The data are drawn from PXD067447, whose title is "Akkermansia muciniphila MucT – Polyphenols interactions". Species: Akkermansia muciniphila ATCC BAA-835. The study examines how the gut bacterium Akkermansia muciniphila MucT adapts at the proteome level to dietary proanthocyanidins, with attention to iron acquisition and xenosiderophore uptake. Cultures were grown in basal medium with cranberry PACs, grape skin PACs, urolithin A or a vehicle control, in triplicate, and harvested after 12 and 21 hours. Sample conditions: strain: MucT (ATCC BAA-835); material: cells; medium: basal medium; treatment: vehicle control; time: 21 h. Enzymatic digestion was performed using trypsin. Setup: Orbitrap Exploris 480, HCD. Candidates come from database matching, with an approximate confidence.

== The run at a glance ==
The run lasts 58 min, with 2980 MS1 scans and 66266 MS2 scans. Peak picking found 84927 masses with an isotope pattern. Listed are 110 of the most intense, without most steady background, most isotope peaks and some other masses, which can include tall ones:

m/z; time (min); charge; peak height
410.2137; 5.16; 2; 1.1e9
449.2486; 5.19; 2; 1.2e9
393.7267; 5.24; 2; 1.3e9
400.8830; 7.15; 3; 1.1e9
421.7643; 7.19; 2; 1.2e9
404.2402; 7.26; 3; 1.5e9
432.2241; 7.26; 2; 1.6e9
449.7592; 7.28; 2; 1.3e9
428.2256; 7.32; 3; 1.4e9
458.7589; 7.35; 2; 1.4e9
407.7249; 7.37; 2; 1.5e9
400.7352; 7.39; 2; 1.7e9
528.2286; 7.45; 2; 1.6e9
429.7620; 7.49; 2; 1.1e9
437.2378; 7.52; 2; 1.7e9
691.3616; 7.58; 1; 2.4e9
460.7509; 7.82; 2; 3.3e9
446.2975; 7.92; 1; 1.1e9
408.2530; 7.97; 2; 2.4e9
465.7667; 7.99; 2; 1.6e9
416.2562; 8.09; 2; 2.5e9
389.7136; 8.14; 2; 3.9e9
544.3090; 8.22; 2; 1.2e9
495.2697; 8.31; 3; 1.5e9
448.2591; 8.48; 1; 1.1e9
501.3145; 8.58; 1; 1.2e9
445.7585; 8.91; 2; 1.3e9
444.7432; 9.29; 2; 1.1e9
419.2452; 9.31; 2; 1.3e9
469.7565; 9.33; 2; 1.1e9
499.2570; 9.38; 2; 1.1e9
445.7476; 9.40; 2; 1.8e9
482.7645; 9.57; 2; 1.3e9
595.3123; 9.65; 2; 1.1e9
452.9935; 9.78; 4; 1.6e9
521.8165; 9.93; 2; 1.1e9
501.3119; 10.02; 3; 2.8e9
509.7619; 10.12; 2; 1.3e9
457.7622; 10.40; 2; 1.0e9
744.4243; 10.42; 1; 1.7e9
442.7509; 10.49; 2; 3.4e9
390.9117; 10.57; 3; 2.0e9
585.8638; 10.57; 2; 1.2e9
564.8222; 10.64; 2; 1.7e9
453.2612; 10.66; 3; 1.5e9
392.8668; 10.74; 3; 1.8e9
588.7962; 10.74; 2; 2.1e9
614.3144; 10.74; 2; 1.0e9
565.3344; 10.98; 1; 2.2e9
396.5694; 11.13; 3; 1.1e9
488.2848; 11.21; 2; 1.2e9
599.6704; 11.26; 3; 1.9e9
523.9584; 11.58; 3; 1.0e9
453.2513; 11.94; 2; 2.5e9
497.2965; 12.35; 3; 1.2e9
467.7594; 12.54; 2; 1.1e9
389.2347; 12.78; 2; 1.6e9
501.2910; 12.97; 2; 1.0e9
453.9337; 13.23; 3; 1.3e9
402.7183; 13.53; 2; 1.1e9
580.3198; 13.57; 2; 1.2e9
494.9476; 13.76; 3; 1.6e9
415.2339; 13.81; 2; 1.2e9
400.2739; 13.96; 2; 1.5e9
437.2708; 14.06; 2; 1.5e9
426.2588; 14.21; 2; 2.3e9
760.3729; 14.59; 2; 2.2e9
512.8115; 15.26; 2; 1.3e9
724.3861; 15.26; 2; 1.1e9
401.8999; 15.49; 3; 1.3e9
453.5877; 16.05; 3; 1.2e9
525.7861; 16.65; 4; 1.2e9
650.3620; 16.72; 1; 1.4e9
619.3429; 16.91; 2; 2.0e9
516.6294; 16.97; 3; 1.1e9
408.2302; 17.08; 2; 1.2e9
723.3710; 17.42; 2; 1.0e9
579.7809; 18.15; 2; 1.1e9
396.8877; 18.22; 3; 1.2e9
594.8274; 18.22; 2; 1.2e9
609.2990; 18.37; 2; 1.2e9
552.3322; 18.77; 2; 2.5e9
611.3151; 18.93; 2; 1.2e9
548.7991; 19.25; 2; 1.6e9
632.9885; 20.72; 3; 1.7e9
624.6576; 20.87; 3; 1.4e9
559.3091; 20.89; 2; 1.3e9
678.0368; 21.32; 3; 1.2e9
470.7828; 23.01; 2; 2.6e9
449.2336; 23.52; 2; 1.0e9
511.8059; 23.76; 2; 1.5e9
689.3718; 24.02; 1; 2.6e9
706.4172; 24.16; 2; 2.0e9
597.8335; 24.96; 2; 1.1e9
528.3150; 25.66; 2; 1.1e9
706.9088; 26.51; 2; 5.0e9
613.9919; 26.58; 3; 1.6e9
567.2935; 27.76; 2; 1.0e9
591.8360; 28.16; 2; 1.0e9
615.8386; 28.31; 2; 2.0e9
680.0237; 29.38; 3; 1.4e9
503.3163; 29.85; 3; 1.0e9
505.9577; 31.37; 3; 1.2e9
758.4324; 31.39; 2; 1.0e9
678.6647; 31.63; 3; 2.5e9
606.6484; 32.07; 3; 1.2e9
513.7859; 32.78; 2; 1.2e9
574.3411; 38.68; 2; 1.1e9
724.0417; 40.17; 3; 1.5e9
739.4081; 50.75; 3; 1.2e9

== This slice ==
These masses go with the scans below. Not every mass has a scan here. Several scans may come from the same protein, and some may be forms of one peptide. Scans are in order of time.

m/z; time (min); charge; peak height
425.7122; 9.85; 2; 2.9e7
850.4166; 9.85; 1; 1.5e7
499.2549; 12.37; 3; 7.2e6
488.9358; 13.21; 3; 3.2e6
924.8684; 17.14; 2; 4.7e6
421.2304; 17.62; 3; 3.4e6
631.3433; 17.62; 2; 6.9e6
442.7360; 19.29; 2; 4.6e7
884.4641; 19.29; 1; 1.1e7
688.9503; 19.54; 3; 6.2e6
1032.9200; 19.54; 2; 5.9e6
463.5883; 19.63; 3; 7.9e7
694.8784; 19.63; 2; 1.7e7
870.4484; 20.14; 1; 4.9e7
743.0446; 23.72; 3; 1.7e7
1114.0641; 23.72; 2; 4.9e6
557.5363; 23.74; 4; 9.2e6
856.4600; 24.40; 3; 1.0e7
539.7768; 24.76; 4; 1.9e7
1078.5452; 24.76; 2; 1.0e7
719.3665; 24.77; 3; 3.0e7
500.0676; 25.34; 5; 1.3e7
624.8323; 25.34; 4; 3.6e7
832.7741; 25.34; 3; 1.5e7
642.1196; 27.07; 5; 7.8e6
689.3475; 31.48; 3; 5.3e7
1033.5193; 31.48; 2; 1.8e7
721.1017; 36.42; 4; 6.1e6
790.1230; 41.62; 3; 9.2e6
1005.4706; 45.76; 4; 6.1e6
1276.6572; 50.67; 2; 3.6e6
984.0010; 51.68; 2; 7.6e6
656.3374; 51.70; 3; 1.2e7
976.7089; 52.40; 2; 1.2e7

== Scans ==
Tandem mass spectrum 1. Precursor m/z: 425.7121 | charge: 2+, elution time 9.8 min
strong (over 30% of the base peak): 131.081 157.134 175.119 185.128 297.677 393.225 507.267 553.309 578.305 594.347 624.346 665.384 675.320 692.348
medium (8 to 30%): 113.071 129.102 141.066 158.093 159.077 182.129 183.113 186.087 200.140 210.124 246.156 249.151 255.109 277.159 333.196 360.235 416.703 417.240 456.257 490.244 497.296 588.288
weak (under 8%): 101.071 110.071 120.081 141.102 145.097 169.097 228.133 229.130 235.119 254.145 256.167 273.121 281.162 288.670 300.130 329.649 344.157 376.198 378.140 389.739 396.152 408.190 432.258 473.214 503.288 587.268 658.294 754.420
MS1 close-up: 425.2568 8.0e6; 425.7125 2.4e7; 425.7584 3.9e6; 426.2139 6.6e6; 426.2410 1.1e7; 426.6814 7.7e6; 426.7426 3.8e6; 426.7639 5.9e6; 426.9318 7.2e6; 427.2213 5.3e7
Fragment annotation:
imm F: 120.08
a2+: 131.08
b2-H2O+: 141.07
y1-NH3+: 158.09
b2+: 159.08
y1+: 175.12
int(NA): 186.09
y2-NH3+: 229.13
y2+: 246.16
b3-H2O+: 255.11
b3+: 273.12
int(NAN): 300.13
b4+: 344.16
y3-NH3+: 376.20
y3+: 393.23
prec-H2O++: 416.70
y4-NH3+: 490.24
y4+: 507.27
y5+: 578.31
b7-H2O+: 658.29
y6-NH3+: 675.32
y6+: 692.35
Ranking:
1. GTNANFAR (0.99)
From: Diaminopimelate epimerase (dapF, B2ULA2)

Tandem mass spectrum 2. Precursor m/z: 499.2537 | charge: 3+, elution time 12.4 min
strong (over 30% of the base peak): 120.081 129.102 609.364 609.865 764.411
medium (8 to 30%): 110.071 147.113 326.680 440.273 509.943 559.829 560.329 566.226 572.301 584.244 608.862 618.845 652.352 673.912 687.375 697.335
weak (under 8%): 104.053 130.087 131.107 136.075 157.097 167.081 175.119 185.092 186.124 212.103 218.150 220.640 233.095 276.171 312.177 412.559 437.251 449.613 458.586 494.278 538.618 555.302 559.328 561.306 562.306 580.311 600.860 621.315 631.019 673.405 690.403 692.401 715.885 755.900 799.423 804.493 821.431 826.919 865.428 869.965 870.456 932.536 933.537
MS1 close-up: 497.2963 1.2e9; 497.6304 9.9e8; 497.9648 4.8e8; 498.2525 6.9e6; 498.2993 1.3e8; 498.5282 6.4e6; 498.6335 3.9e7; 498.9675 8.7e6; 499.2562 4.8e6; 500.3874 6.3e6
Fragment annotation:
imm M: 104.05
imm H: 110.07
imm F: 120.08
y1-H2O+: 129.10
y1-NH3+: 130.09
y1+: 147.11
y3++: 220.64
a2+: 233.10
y5++: 326.68
y10+++: 412.56
int(HSVI): 437.25
y3+: 440.27
y4+: 555.30
b5+: 584.24
y5+: 652.35
b6+: 697.34
y6+: 799.42
Ranking:
1. MEHSVIFPDHRK (0.99)
From: Aldo/keto reductase (Amuc_1775, B2UMN7)

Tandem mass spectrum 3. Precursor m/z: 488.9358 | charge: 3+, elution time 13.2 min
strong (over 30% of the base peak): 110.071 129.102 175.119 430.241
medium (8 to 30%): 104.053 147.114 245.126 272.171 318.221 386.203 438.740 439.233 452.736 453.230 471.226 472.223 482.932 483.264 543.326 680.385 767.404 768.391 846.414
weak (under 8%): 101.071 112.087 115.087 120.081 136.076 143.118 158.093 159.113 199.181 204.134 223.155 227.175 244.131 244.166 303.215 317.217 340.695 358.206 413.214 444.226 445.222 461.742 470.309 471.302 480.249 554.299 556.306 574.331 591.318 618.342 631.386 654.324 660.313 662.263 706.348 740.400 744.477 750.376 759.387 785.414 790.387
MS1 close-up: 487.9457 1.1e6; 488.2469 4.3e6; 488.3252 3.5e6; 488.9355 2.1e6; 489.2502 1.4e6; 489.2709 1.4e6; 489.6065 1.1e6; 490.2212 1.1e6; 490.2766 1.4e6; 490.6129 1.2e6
Fragment annotation:
a1+: 101.07
imm H: 110.07
imm R-NH3: 112.09
y1-NH3+: 158.09
y1+: 175.12
int(KD): 244.13
y2-NH3+: 245.13
y6++: 340.70
b3+: 358.21
y4-NH3+: 413.21
y4+: 430.24
b9-H2O++: 452.74
b9-NH3++: 453.23
b9++: 461.74
prec-H2O+++: 482.93
prec-NH3+++: 483.26
y5+: 543.33
y11++: 554.30
y12++: 618.34
b7-H2O+: 654.32
y6+: 680.39
b8-H2O+: 767.40
b8-NH3+: 768.39
b8+: 785.41
Ranking:
1. QTKDGAALHIPASR (0.90)
From: DUF58 domain-containing protein (Amuc_2120, B2UPQ1)

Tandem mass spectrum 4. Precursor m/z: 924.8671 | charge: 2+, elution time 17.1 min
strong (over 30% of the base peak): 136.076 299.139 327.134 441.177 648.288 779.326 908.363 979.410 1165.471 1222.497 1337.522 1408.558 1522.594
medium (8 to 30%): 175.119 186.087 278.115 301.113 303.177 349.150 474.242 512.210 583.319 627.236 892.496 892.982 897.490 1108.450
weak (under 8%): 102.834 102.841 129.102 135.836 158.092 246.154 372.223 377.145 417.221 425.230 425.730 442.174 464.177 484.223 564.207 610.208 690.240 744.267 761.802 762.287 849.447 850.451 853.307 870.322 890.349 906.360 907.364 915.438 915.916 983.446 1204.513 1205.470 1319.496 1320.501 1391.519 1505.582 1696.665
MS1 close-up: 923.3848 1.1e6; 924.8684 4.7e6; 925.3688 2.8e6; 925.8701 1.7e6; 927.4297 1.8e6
Fragment annotation:
imm Y: 136.08
y1-NH3+: 158.09
y1+: 175.12
int(NA): 186.09
y2+: 246.15
int(YN): 278.12
a2+: 299.14
int(NAD): 301.11
y3+: 303.18
b2+: 327.13
int(YNA): 349.15
y4+: 417.22
b3+: 441.18
int(YNAD): 464.18
y5+: 474.24
b4+: 512.21
b5-NH3+: 610.21
b5+: 627.24
y6+: 648.29
y15++: 761.80
y7+: 779.33
b8-NH3+: 853.31
b8+: 870.32
y8-H2O+: 890.35
y8+: 908.36
y9+: 979.41
y10+: 1108.45
y11+: 1165.47
y12-NH3+: 1205.47
y12+: 1222.50
y13-H2O+: 1319.50
y13-NH3+: 1320.50
y13+: 1337.52
y14-NH3+: 1391.52
y14+: 1408.56
y15-NH3+: 1505.58
y15+: 1522.59
Ranking:
1. YYNADGGEAEMC[Propionamide]GNGAR (0.90)
From: Diaminopimelate epimerase (dapF, B2ULA2)

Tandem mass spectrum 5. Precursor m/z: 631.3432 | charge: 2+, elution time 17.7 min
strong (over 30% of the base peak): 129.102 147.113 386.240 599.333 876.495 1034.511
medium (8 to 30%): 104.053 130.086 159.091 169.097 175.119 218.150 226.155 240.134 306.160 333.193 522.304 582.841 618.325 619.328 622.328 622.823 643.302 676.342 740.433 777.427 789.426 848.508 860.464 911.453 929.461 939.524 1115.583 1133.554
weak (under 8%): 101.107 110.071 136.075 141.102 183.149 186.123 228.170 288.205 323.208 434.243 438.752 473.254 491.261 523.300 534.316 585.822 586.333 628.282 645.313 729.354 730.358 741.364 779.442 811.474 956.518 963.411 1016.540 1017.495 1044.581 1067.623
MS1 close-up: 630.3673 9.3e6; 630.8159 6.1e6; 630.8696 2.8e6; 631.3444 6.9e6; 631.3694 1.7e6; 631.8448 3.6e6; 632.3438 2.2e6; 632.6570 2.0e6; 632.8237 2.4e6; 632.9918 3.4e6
Fragment annotation:
a1+: 101.11
y1-H2O+: 129.10
y1-NH3+: 130.09
y1+: 147.11
imm W: 159.09
b2+: 228.17
y2+: 333.19
y3+: 434.24
b4+: 473.25
y4+: 491.26
prec-NH3++: 622.82
y6+: 676.34
y7+: 789.43
y8+: 860.46
y9+: 1034.51
Ranking:
1. KVC[Propionamide]ALGQGTWK (0.90)
From: Aldo/keto reductase (Amuc_1775, B2UMN7)

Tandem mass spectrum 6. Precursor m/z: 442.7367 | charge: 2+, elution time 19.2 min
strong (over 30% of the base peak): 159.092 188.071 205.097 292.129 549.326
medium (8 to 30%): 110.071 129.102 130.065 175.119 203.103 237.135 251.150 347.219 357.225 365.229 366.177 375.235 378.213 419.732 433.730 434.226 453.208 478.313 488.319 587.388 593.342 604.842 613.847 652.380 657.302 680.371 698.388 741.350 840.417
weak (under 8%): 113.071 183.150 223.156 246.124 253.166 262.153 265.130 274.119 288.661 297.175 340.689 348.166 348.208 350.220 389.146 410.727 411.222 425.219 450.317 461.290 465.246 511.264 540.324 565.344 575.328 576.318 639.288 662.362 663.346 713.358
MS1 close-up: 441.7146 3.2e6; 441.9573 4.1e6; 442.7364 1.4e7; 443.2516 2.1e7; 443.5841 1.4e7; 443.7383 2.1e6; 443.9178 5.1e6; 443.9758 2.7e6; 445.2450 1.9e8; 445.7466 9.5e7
Fragment annotation:
imm H: 110.07
imm W: 159.09
y1+: 205.10
y2-H2O+: 274.12
b5-NH3++: 288.66
y2+: 292.13
b5++: 297.18
b6++: 340.69
b3-H2O+: 347.22
int(VHL): 350.22
b3+: 365.23
int(HLD): 366.18
y3-H2O+: 389.15
prec-H2O++: 433.73
prec-NH3++: 434.23
a4+: 450.32
int(HLDS): 453.21
b4-NH3+: 461.29
int(VHLD): 465.25
b4+: 478.31
a5+: 565.34
b5-H2O+: 575.33
b5-NH3+: 576.32
b5+: 593.34
y5-H2O+: 639.29
a6+: 652.38
y5+: 657.30
b6-H2O+: 662.36
b6-NH3+: 663.35
b6+: 680.37
Ranking:
1. KVHLDSW (0.99)
From: Aldo/keto reductase (Amuc_1775, B2UMN7)
Apparently also in the isolation window: TEARGPEVILSR (3+), giving y1+ 175.12, y2+ 262.15, y3+ 375.24, y4+ 488.32, y5+ 587.39, b7+ 741.35, b8+ 840.42

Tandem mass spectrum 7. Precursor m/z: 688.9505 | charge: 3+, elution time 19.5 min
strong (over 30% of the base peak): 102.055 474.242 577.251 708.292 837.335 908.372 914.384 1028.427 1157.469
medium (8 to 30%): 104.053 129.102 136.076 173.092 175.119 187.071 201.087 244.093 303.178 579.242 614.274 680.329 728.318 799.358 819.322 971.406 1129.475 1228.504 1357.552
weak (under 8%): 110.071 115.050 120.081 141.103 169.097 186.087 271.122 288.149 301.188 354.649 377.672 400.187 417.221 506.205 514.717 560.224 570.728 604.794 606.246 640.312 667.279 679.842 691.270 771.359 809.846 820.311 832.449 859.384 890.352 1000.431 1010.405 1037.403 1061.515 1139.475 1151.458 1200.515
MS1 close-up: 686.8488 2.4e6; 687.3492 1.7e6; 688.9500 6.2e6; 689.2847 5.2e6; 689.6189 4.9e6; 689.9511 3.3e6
Compared with scan 4, the neutral mass is about 216.11 Da heavier. The peaks in common include scan 4's y1+, y3+, y4+ and y5+. Shifted by that mass: that scan's b4+ to 728.32 (b5+ here).
Fragment annotation:
imm E: 102.06
imm M: 104.05
int(GG): 115.05
imm Y: 136.08
int(EA-CO): 173.09
y1+: 175.12
int(NA): 186.09
int(AD): 187.07
int(EA): 201.09
int(ADG): 244.09
b2-NH3+: 271.12
b2+: 288.15
y3+: 303.18
y7++: 354.65
y4+: 417.22
y5+: 474.24
b9-NH3++: 506.21
b9++: 514.72
y6-NH3+: 560.22
b10-NH3++: 570.73
y6+: 577.25
b10++: 579.24
b11-NH3++: 606.25
b4+: 614.27
y7-NH3+: 691.27
y7+: 708.29
b5+: 728.32
a6+: 771.36
b6+: 799.36
y8-H2O+: 819.32
y8-NH3+: 820.31
y8+: 837.34
y9+: 908.37
b7+: 914.38
b8+: 971.41
a9+: 1000.43
b9+: 1028.43
a10+: 1129.48
y12+: 1151.46
b10+: 1157.47
a11+: 1200.52
b11+: 1228.50
b12+: 1357.55
Ranking:
1. MRYYNADGGEAEMCGNGAR (0.99)
From: Diaminopimelate epimerase (dapF, B2ULA2)

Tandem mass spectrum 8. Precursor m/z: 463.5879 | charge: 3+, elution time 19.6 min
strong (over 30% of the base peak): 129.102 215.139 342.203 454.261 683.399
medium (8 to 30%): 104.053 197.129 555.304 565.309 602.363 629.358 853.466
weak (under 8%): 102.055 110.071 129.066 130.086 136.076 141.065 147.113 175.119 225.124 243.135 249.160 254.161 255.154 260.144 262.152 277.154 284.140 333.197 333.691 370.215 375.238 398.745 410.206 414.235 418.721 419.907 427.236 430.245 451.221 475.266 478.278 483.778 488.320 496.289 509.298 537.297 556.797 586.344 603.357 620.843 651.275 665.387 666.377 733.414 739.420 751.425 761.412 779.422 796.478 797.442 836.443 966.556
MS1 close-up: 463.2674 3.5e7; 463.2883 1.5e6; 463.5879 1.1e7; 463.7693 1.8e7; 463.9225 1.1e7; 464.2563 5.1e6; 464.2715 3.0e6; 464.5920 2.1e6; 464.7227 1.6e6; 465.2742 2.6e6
Fragment annotation:
imm M: 104.05
imm H: 110.07
imm Y: 136.08
y1+: 175.12
b2+: 260.14
y2+: 262.15
y6++: 370.22
y3+: 375.24
y7-NH3++: 418.72
y10+++: 419.91
y7++: 427.24
b7++: 451.22
y8-NH3++: 475.27
int(HNLL): 478.28
y8++: 483.78
y4+: 488.32
b9-H2O++: 555.30
y9-NH3++: 556.80
y9++: 565.31
y5+: 602.36
y10-NH3++: 620.84
y10++: 629.36
y6+: 739.42
y7-NH3+: 836.44
y7+: 853.47
y8+: 966.56
Ranking:
1. MKYLNHNLLSR (0.99)
From: DUF58 domain-containing protein (Amuc_2120, B2UPQ1)
Apparently also in the isolation window: ELPRPWK (2+), giving y1+ 147.11, b2+ 243.14, y3+ 430.25, b4+ 496.29, y4+ 586.34, y5+ 683.40, b6+ 779.42

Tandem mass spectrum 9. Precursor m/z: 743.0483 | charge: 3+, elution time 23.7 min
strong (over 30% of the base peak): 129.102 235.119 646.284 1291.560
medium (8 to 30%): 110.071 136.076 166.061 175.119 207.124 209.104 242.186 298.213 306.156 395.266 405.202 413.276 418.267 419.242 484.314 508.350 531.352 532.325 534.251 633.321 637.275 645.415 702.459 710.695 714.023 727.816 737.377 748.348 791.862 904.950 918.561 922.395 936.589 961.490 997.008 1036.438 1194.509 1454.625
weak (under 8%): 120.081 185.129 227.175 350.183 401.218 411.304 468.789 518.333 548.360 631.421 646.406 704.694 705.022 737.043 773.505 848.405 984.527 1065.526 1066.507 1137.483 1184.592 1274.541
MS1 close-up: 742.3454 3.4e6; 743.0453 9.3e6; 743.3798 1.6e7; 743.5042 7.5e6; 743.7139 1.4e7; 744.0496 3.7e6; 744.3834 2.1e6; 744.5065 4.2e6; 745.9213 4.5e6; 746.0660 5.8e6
Fragment annotation:
imm H: 110.07
imm Y: 136.08
y1+: 175.12
int(AL): 185.13
a2+: 207.12
int(HA): 209.10
int(LL): 227.18
b2+: 235.12
int(LK): 242.19
int(ALL): 298.21
b3+: 306.16
b4+: 419.24
b8++: 468.79
int(LLKY): 518.33
b5+: 532.33
y4+: 534.25
y5+: 633.32
y11-H2O++: 637.28
b6+: 645.42
y11++: 646.28
y18+++: 710.70
y12++: 727.82
prec-H2O+++: 737.04
prec-NH3+++: 737.38
y6+: 748.35
b7+: 773.51
y13++: 791.86
y14++: 848.41
y15++: 904.95
b8-H2O+: 918.56
y7+: 922.40
y16++: 961.49
y17++: 997.01
y8+: 1036.44
y9+: 1137.48
y10+: 1194.51
y11-NH3+: 1274.54
y11+: 1291.56
y12+: 1454.63
Ranking:
1. PHALLLKYPGTNC[Propionamide]DVETER (0.90)
From: Phosphoribosylformylglycinamidine synthase (Amuc_0535, B2UP03)

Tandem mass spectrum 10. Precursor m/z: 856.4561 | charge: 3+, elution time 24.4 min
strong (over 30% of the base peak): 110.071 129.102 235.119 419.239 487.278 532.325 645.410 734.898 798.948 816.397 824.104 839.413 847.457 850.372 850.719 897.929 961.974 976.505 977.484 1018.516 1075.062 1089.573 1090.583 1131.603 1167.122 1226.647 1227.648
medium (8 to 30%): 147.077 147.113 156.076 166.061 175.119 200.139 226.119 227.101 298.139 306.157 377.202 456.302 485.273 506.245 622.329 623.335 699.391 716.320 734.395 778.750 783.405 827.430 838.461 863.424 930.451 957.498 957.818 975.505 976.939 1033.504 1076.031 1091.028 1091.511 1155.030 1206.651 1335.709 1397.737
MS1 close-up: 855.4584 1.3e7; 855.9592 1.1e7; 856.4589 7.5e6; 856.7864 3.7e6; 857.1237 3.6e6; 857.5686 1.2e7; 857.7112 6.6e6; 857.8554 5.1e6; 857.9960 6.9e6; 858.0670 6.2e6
Fragment annotation:
imm H: 110.07
y1+: 175.12
b2+: 235.12
b3+: 306.16
b4+: 419.24
y8++: 487.28
b5+: 532.33
b6+: 645.41
y14++: 816.40
y21+++: 824.10
y15++: 897.93
y16++: 961.97
y17++: 1018.52
y18++: 1075.06
y19++: 1131.60
y20++: 1167.12
y21-H2O++: 1226.65
Ranking:
1. PHALLLKYPGTNC[Propionamide]DVETERALR (0.35)
2. another sequence or form (0.65)
From: Phosphoribosylformylglycinamidine synthase (Amuc_0535, B2UP03), if the peptide is right

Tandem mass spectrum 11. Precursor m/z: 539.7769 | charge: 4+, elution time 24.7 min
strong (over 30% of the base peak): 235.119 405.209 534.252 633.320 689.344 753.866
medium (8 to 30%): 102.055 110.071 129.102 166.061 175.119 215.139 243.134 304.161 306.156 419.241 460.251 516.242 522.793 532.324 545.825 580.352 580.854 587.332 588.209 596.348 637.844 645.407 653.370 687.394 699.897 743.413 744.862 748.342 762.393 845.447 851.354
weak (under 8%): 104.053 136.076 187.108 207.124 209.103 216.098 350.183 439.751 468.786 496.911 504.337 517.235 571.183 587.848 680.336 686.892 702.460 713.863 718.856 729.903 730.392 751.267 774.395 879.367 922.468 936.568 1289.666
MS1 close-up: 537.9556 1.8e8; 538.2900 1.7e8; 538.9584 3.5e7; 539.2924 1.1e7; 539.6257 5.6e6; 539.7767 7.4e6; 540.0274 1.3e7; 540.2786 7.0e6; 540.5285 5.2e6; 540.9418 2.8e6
Against scan 9, the neutral mass is about 71.04 Da lighter. Recurring here: scan 9's b4+, b5+, b6+, b8++, y1+, y4+, y5+ and y6+. Shifted by that mass: that scan's y7+ to 851.35.
Fragment annotation:
imm E: 102.06
imm H: 110.07
imm Y: 136.08
y1+: 175.12
a2+: 207.12
int(HA): 209.10
int(TN): 216.10
b2+: 235.12
y2+: 304.16
b3+: 306.16
y3+: 405.21
b4+: 419.24
b8++: 468.79
y4-H2O+: 516.24
b5+: 532.32
y4+: 534.25
b10++: 545.83
int(PGTNCD): 588.21
b11++: 596.35
y5+: 633.32
b6+: 645.41
b12++: 653.37
y6+: 748.34
b14++: 762.39
y7+: 851.35
b8+: 936.57
Ranking:
1. PHALLLKYPGTNCDVETER (0.99)
From: Phosphoribosylformylglycinamidine synthase (Amuc_0535, B2UP03)

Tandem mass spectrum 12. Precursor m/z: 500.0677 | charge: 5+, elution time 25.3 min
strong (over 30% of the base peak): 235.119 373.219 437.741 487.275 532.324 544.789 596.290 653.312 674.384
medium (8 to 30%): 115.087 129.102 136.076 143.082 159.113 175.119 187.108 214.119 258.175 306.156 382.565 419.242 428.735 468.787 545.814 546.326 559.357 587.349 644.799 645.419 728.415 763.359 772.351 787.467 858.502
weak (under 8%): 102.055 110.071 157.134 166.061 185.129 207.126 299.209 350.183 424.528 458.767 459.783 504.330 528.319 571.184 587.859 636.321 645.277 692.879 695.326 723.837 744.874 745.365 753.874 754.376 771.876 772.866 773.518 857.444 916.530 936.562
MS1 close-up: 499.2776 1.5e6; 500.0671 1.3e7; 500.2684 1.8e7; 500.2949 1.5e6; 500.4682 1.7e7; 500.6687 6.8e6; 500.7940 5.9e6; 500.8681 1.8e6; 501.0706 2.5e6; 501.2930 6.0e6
Against scan 11, this peptide measures about 340.22 Da heavier. Shared peaks include scan 11's b2+, b3+, b4+, b5+, b8+, b8++ and y1+.
Fragment annotation:
imm E: 102.06
imm H: 110.07
imm Y: 136.08
int(AL-CO): 157.13
y1+: 175.12
int(AL): 185.13
a2+: 207.13
b2+: 235.12
y4++: 258.18
b3+: 306.16
y6++: 373.22
b4+: 419.24
y7-H2O++: 428.74
y7++: 437.74
b8-H2O++: 459.78
b8++: 468.79
y8++: 487.28
a5+: 504.33
b5+: 532.32
y9++: 544.79
y10++: 596.29
y11-NH3++: 644.80
y11++: 653.31
y12-NH3++: 695.33
y13-NH3++: 723.84
b14-NH3++: 753.87
b14-NH3++ isotope: 754.38
y14-H2O++: 771.88
y7-NH3+: 857.44
b8+: 936.56
Ranking:
1. PHALLLKYPGTNCDVETERALR (0.99)
From: Phosphoribosylformylglycinamidine synthase (Amuc_0535, B2UP03)
Apparently also in the isolation window: AAALDSALIR (2+), giving b2+ 143.08, b3+ 214.12, y5+ 559.36, y6+ 674.38, y7+ 787.47, y8+ 858.50

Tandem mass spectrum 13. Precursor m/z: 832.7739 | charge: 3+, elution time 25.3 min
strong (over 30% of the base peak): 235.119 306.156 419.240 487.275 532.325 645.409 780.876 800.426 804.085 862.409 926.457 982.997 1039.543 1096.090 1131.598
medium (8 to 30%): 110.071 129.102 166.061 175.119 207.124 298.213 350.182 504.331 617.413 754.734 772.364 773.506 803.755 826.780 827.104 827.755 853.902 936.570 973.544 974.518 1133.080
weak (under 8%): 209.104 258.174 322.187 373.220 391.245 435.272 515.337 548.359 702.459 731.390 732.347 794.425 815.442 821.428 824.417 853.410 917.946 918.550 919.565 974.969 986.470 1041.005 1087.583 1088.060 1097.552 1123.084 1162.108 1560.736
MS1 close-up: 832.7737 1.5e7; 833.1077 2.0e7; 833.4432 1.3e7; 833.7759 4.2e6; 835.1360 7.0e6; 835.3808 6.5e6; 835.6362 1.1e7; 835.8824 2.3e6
Same neutral mass as scan 12, at another charge and at about the same time. Shared peaks include that scan's b3+, b4+, b5+, b8+, y1+, y4++, y6++ and y8++.
Fragment annotation:
imm H: 110.07
y1+: 175.12
a2+: 207.12
int(HA): 209.10
b2+: 235.12
y4++: 258.17
int(ALL): 298.21
b3+: 306.16
int(HAL): 322.19
y6++: 373.22
a4+: 391.25
b4+: 419.24
int(HALL): 435.27
y8++: 487.28
a5+: 504.33
y4+: 515.34
b5+: 532.33
a6+: 617.41
b6+: 645.41
y13++: 732.35
y20+++: 754.73
y14-NH3++: 772.36
b7+: 773.51
y14++: 780.88
y21+++: 800.43
prec-NH3+++: 827.10
y15-H2O++: 853.41
y15-NH3++: 853.90
y15++: 862.41
b8-H2O+: 918.55
y16++: 926.46
b8+: 936.57
y8+: 973.54
y17++: 983.00
y18++: 1039.54
y19++: 1096.09
y20-NH3++: 1123.08
y20++: 1131.60
y14+: 1560.74
Ranking:
1. PHALLLKYPGTNCDVETERALR (0.99)
From: Phosphoribosylformylglycinamidine synthase (Amuc_0535, B2UP03)

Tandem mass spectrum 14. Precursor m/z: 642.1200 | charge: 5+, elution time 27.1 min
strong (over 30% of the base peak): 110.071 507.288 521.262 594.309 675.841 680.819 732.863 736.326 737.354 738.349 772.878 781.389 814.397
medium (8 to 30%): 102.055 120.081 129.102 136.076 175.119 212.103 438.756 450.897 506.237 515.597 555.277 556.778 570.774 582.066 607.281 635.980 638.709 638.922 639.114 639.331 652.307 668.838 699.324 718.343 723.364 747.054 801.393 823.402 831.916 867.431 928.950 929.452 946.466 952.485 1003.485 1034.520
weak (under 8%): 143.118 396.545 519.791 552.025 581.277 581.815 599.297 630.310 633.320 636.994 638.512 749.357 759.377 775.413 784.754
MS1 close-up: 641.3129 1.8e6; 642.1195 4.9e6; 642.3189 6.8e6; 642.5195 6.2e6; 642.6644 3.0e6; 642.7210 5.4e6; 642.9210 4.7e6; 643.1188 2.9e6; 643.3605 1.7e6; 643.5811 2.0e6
Fragment annotation: nothing assigned
Ranking: no peptide assigned

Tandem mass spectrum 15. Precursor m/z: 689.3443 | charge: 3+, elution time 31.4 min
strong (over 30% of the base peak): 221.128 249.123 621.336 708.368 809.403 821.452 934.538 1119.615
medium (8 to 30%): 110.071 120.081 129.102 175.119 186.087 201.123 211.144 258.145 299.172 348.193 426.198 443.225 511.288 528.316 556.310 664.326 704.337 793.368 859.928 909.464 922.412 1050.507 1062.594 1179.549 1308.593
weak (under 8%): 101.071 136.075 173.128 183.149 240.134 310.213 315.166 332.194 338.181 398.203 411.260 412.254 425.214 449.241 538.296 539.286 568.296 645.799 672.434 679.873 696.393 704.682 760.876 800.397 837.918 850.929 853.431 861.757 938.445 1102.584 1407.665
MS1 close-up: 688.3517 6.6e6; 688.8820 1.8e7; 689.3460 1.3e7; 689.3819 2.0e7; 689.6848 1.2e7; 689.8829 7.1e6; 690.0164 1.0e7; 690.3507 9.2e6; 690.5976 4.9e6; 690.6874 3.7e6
Fragment annotation:
imm F: 120.08
int(VT-CO): 173.13
y1+: 175.12
int(PL-CO): 183.15
int(VT): 201.12
int(PL): 211.14
a2+: 221.13
b2+: 249.12
int(PLV): 310.21
b3+: 348.19
int(VTPL): 411.26
b4+: 449.24
int(PLVEE): 568.30
y11-H2O++: 645.80
y6+: 664.33
int(PLVEEK): 696.39
y12++: 704.34
y13++: 760.88
y7+: 793.37
y14-H2O++: 800.40
y14++: 809.40
y15-H2O++: 850.93
y15++: 859.93
y16++: 909.46
y8+: 922.41
y9+: 1050.51
y10+: 1179.55
y11+: 1308.59
y12+: 1407.67
Ranking:
1. TFVTPLVEEKEEGMAMVR (0.90)
From: Phage holin family protein (Amuc_0163, B2ULW3)
Apparently also in the isolation window: SGIGQILSPSVYR (2+), giving b3+ 258.15, b4+ 315.17, y2+ 338.18, b5+ 443.23, b6+ 556.31, y5+ 621.34, y6+ 708.37, y7+ 821.45, y8+ 934.54, y9+ 1062.59, y10+ 1119.62

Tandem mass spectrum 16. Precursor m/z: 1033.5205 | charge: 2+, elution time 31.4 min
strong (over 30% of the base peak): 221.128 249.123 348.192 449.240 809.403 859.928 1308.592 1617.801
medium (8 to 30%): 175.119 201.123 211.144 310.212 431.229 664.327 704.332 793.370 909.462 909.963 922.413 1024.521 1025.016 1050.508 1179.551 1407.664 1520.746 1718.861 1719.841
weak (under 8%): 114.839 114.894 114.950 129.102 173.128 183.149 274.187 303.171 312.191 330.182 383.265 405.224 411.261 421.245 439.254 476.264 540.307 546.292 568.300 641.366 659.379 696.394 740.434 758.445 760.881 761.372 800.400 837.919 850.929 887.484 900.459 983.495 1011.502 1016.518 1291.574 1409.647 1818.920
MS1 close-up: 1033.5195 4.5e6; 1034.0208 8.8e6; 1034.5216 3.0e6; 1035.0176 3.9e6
Same neutral mass as scan 15, in a different charge state and at about the same time. Shared peaks include that scan's y10+, y11+, y12+, y12++, y13++, y14++, y15++ and y16++.
Fragment annotation:
int(VT-CO): 173.13
y1+: 175.12
int(PL-CO): 183.15
int(VT): 201.12
int(PL): 211.14
a2+: 221.13
b2+: 249.12
y2+: 274.19
int(PLV): 310.21
int(TPL): 312.19
b3-H2O+: 330.18
b3+: 348.19
y3+: 405.22
int(VTPL): 411.26
a4+: 421.25
b4-H2O+: 431.23
int(PLVE): 439.25
b4+: 449.24
y4+: 476.26
b5+: 546.29
int(PLVEE): 568.30
b6-H2O+: 641.37
b6+: 659.38
y6+: 664.33
int(PLVEEK): 696.39
y12++: 704.33
b7-H2O+: 740.43
b7+: 758.45
y13++: 760.88
y7+: 793.37
y14-H2O++: 800.40
y14++: 809.40
y15-H2O++: 850.93
y15++: 859.93
b8+: 887.48
y16-H2O++: 900.46
y16++: 909.46
y16++ isotope: 909.96
y8+: 922.41
prec-H2O++: 1024.52
prec-H2O++ isotope: 1025.02
y9+: 1050.51
y10+: 1179.55
y11-NH3+: 1291.57
y11+: 1308.59
y12+: 1407.66
y13+: 1520.75
y14+: 1617.80
y15+: 1718.86
Ranking:
1. TFVTPLVEEKEEGMAMVR (0.99)
From: Phage holin family protein (Amuc_0163, B2ULW3)

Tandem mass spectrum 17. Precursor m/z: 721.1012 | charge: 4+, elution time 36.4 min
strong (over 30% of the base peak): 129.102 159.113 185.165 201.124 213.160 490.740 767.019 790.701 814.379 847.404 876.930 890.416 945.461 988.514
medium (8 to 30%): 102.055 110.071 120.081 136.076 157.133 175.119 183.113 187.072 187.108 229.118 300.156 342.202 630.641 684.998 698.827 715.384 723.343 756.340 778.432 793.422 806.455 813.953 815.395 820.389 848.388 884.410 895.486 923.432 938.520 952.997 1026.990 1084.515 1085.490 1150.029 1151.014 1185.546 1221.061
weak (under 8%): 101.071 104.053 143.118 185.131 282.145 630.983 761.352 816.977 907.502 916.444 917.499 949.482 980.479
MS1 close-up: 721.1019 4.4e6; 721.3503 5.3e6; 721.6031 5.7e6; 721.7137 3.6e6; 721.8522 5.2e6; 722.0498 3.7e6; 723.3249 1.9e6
Fragment annotation:
imm E: 102.06
imm M: 104.05
imm H: 110.07
imm F: 120.08
imm Y: 136.08
y1+: 175.12
a2+: 185.17
int(GE): 187.07
int(VE-CO): 201.12
b2+: 213.16
int(VE): 229.12
int(EVA-H2O): 282.15
int(EVA): 300.16
b3+: 342.20
y8++: 490.74
y16+++: 630.64
y17+++: 685.00
y12++: 698.83
y18+++: 723.34
y13++: 756.34
y19+++: 767.02
y20+++: 790.70
y21+++: 814.38
y14++: 820.39
y22+++: 847.40
y15++: 876.93
y23+++: 890.42
y24+++: 923.43
y16++: 945.46
y8+: 980.48
y17++: 1026.99
y18++: 1084.52
y19++: 1150.03
y20++: 1185.55
y21++: 1221.06
Ranking:
1. LVEVAAMDYHLKDMGIDMAGEFNRR (0.99)
From: HPr kinase/phosphorylase (hprK, B2UMM0)

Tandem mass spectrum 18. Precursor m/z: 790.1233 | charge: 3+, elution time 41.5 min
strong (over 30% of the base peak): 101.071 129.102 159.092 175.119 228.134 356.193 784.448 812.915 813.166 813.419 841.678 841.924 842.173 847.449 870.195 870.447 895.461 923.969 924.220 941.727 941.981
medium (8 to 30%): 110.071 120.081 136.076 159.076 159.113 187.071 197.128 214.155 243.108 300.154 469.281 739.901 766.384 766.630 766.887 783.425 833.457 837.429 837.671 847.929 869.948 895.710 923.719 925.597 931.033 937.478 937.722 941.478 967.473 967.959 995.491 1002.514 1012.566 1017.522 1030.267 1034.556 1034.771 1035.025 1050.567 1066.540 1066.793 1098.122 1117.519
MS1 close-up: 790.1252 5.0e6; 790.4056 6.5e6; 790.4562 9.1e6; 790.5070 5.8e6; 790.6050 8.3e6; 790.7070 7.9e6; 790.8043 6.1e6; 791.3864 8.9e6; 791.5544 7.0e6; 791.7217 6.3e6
Fragment annotation: nothing assigned
Ranking: unidentified

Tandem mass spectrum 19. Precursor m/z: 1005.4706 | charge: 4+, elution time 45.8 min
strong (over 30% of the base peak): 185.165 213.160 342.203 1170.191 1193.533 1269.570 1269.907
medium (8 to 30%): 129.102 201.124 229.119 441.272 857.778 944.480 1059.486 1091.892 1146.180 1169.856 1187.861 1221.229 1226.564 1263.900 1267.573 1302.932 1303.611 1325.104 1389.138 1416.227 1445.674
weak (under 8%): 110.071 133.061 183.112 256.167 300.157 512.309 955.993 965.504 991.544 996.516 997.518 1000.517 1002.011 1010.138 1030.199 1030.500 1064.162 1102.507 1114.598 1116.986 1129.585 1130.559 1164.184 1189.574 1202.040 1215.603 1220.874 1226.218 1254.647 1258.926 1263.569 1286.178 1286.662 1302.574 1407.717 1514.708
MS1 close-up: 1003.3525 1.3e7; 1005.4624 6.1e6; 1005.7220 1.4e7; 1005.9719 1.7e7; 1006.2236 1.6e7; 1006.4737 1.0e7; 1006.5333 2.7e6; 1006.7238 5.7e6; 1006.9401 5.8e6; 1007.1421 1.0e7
Compared with scan 17, this peptide measures about 1137.48 Da heavier. The peaks in common include that scan's b2+ and b3+. Moved by the same mass, divided by the ion's charge: that scan's y8++ to 1059.49 (y18++ here), y12++ to 1267.57 (y22++ here), y13++ to 1325.10 (y23++ here), y14++ to 1389.14 (y24++ here), y15++ to 1445.67 (y25++ here).
Fragment annotation:
imm H: 110.07
y1+: 133.06
a2+: 185.17
int(VE-CO): 201.12
b2+: 213.16
int(VE): 229.12
int(EVA): 300.16
b3+: 342.20
b4+: 441.27
b5+: 512.31
y18++: 1059.49
y27+++: 1064.16
y28+++: 1102.51
y19++: 1116.99
y29+++: 1146.18
y30+++: 1169.86
y30+++ isotope: 1170.19
y31+++: 1193.53
y21++: 1202.04
y32+++: 1226.56
y22++: 1267.57
y33+++: 1269.57
y33+++ isotope: 1269.91
y34+++: 1302.57
y23++: 1325.10
y24++: 1389.14
y25++: 1445.67
Ranking:
1. LVEVAAMDYHLKDMGIDMAGEFNRRLMSNFQSSEN (0.90)
From: HPr kinase/phosphorylase (hprK, B2UMM0)

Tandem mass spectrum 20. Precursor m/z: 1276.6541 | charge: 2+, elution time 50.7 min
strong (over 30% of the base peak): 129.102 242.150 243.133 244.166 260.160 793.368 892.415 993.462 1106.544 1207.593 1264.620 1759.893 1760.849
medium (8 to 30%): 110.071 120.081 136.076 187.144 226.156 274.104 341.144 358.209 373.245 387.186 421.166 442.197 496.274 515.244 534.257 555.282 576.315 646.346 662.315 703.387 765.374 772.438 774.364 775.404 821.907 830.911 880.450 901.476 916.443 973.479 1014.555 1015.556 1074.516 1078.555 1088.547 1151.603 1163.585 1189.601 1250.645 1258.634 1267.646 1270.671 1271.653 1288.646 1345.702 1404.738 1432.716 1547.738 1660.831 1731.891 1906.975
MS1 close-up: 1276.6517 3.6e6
Fragment annotation:
imm F: 120.08
y2-H2O+: 242.15
y2-NH3+: 243.13
y2+: 260.16
b3+: 274.10
int(GPAD): 341.14
y3+: 373.25
int(TGDI): 387.19
int(PADLV): 496.27
y6+: 646.35
b15-H2O++: 765.37
b15++: 774.36
y7-H2O+: 775.40
b16-H2O++: 821.91
b16++: 830.91
b17++: 880.45
b8+: 892.42
b9+: 993.46
a10+: 1078.56
b10-H2O+: 1088.55
b10+: 1106.54
b11-H2O+: 1189.60
b11+: 1207.59
b12+: 1264.62
prec-H2O++: 1267.65
y12-H2O+: 1270.67
y12-NH3+: 1271.65
y13+: 1345.70
b14+: 1432.72
b15+: 1547.74
b16+: 1660.83
a17+: 1731.89
b17+: 1759.89
b18+: 1906.98
Ranking:
1. TGDRFTDVTLTGPADLVFTGDIQI (0.99)
From: Diaminopimelate epimerase (dapF, B2ULA2)

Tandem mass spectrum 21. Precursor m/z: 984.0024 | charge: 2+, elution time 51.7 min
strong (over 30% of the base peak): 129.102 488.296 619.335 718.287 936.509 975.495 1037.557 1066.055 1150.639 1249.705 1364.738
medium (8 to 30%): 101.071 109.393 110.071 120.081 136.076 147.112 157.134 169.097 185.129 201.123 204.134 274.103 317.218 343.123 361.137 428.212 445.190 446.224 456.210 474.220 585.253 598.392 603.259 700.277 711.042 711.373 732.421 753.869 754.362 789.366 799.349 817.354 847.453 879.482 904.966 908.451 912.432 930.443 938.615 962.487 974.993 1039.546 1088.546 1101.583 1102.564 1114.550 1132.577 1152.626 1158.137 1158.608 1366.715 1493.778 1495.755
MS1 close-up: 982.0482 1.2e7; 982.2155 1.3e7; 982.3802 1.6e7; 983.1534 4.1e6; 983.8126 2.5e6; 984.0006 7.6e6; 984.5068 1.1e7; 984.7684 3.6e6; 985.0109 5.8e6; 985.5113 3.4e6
Fragment annotation:
imm Q: 101.07
imm F: 120.08
y1-H2O+: 129.10
y1+: 147.11
int(SL): 201.12
b3+: 274.10
b4-H2O+: 343.12
b4+: 361.14
int(DSLE): 445.19
a5+: 446.22
b5-H2O+: 456.21
b5+: 474.22
y4+: 488.30
b6-H2O+: 585.25
b6+: 603.26
y5+: 619.34
b7-H2O+: 700.28
b7+: 718.29
y6+: 732.42
a8+: 789.37
b8-H2O+: 799.35
b8+: 817.35
y15++: 847.45
y7+: 879.48
y16++: 904.97
b9-H2O+: 912.43
b9+: 930.44
y8+: 936.51
prec-H2O++: 974.99
prec-NH3++: 975.50
y9+: 1037.56
y10+: 1150.64
y11+: 1249.71
y12+: 1364.74
y13+: 1493.78
Ranking:
1. TGDSLEDVLTGFLMGRQK (0.99)
From: DUF58 domain-containing protein (Amuc_2120, B2UPQ1)

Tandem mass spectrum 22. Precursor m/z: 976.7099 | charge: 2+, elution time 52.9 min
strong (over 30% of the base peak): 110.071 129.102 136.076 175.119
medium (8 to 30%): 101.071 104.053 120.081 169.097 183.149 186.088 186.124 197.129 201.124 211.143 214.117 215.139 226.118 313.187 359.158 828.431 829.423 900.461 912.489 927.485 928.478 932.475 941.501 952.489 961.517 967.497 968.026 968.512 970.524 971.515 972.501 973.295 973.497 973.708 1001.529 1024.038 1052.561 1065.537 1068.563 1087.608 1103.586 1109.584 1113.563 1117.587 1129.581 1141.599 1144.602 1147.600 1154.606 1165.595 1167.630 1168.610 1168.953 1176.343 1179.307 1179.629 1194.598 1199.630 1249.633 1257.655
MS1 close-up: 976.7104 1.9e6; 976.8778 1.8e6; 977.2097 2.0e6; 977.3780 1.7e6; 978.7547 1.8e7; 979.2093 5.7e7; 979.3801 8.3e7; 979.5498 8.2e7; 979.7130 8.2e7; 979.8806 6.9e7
Fragment annotation: nothing assigned
Ranking: no reliable match

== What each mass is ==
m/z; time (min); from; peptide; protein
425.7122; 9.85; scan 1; GTNANFAR; dapF
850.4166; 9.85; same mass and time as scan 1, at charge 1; GTNANFAR; dapF
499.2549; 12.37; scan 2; MEHSVIFPDHRK; Aldo/keto reductase (B2UMN7)
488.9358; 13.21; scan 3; QTKDGAALHIPASR; DUF58 domain-containing protein (B2UPQ1)
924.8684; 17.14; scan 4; YYNADGGEAEMC[Propionamide]GNGAR; dapF
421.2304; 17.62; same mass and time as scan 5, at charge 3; KVC[Propionamide]ALGQGTWK; Aldo/keto reductase (B2UMN7)
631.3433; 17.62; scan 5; KVC[Propionamide]ALGQGTWK; Aldo/keto reductase (B2UMN7)
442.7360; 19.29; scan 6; KVHLDSW; Aldo/keto reductase (B2UMN7)
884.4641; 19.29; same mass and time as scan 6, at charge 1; KVHLDSW; Aldo/keto reductase (B2UMN7)
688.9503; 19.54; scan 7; MRYYNADGGEAEMCGNGAR; dapF
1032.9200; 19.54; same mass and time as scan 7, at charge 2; MRYYNADGGEAEMCGNGAR; dapF
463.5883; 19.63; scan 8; MKYLNHNLLSR; DUF58 domain-containing protein (B2UPQ1)
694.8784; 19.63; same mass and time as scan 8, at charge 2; MKYLNHNLLSR; DUF58 domain-containing protein (B2UPQ1)
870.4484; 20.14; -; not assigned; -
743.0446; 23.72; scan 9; PHALLLKYPGTNC[Propionamide]DVETER; Phosphoribosylformylglycinamidine synthase (B2UP03)
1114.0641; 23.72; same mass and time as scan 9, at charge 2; PHALLLKYPGTNC[Propionamide]DVETER; Phosphoribosylformylglycinamidine synthase (B2UP03)
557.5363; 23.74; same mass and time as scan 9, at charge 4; PHALLLKYPGTNC[Propionamide]DVETER; Phosphoribosylformylglycinamidine synthase (B2UP03)
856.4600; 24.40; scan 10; PHALLLKYPGTNC[Propionamide]DVETERALR (only a guess); Phosphoribosylformylglycinamidine synthase (B2UP03), if the peptide is right
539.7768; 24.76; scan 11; PHALLLKYPGTNCDVETER; Phosphoribosylformylglycinamidine synthase (B2UP03)
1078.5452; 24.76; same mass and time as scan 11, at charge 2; PHALLLKYPGTNCDVETER; Phosphoribosylformylglycinamidine synthase (B2UP03)
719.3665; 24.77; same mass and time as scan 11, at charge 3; PHALLLKYPGTNCDVETER; Phosphoribosylformylglycinamidine synthase (B2UP03)
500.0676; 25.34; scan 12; PHALLLKYPGTNCDVETERALR; Phosphoribosylformylglycinamidine synthase (B2UP03)
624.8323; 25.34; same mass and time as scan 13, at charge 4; PHALLLKYPGTNCDVETERALR; Phosphoribosylformylglycinamidine synthase (B2UP03)
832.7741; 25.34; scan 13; PHALLLKYPGTNCDVETERALR; Phosphoribosylformylglycinamidine synthase (B2UP03)
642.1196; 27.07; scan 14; not assigned; -
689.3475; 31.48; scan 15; TFVTPLVEEKEEGMAMVR; Phage holin family protein (B2ULW3)
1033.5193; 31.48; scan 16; TFVTPLVEEKEEGMAMVR; Phage holin family protein (B2ULW3)
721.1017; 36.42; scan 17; LVEVAAMDYHLKDMGIDMAGEFNRR; hprK
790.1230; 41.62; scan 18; not assigned; -
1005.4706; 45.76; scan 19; LVEVAAMDYHLKDMGIDMAGEFNRRLMSNFQSSEN; hprK
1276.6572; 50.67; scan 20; TGDRFTDVTLTGPADLVFTGDIQI; dapF
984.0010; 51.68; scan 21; TGDSLEDVLTGFLMGRQK; DUF58 domain-containing protein (B2UPQ1)
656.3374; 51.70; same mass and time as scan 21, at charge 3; TGDSLEDVLTGFLMGRQK; DUF58 domain-containing protein (B2UPQ1)
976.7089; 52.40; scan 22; not assigned; -

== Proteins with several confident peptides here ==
- Scans 1, 4, 7 and 20: 4 peptides of Diaminopimelate epimerase (dapF, B2ULA2). These scans cover residues 64-82, 183-190 and 251-274 of its 274 residues.
- Scans 2, 5 and 6: 3 peptides of Aldo/keto reductase (Amuc_1775, B2UMN7). These scans cover residues 2-23 and 270-276 of its 276 residues.
- Scans 3, 8 and 21: 3 peptides of DUF58 domain-containing protein (Amuc_2120, B2UPQ1). These scans cover residues 1-11, 130-143 and 278-295 of its 300 residues.
- Scans 9, 11, 12 and 13: 2 peptides of Phosphoribosylformylglycinamidine synthase (Amuc_0535, B2UP03). These scans cover residues 2-23 of its 235 residues. Scan 10 may belong here too.
- Scans 17 and 19: 2 peptides of HPr kinase/phosphorylase (hprK, B2UMM0). These scans cover residues 286-320 of its 320 residues.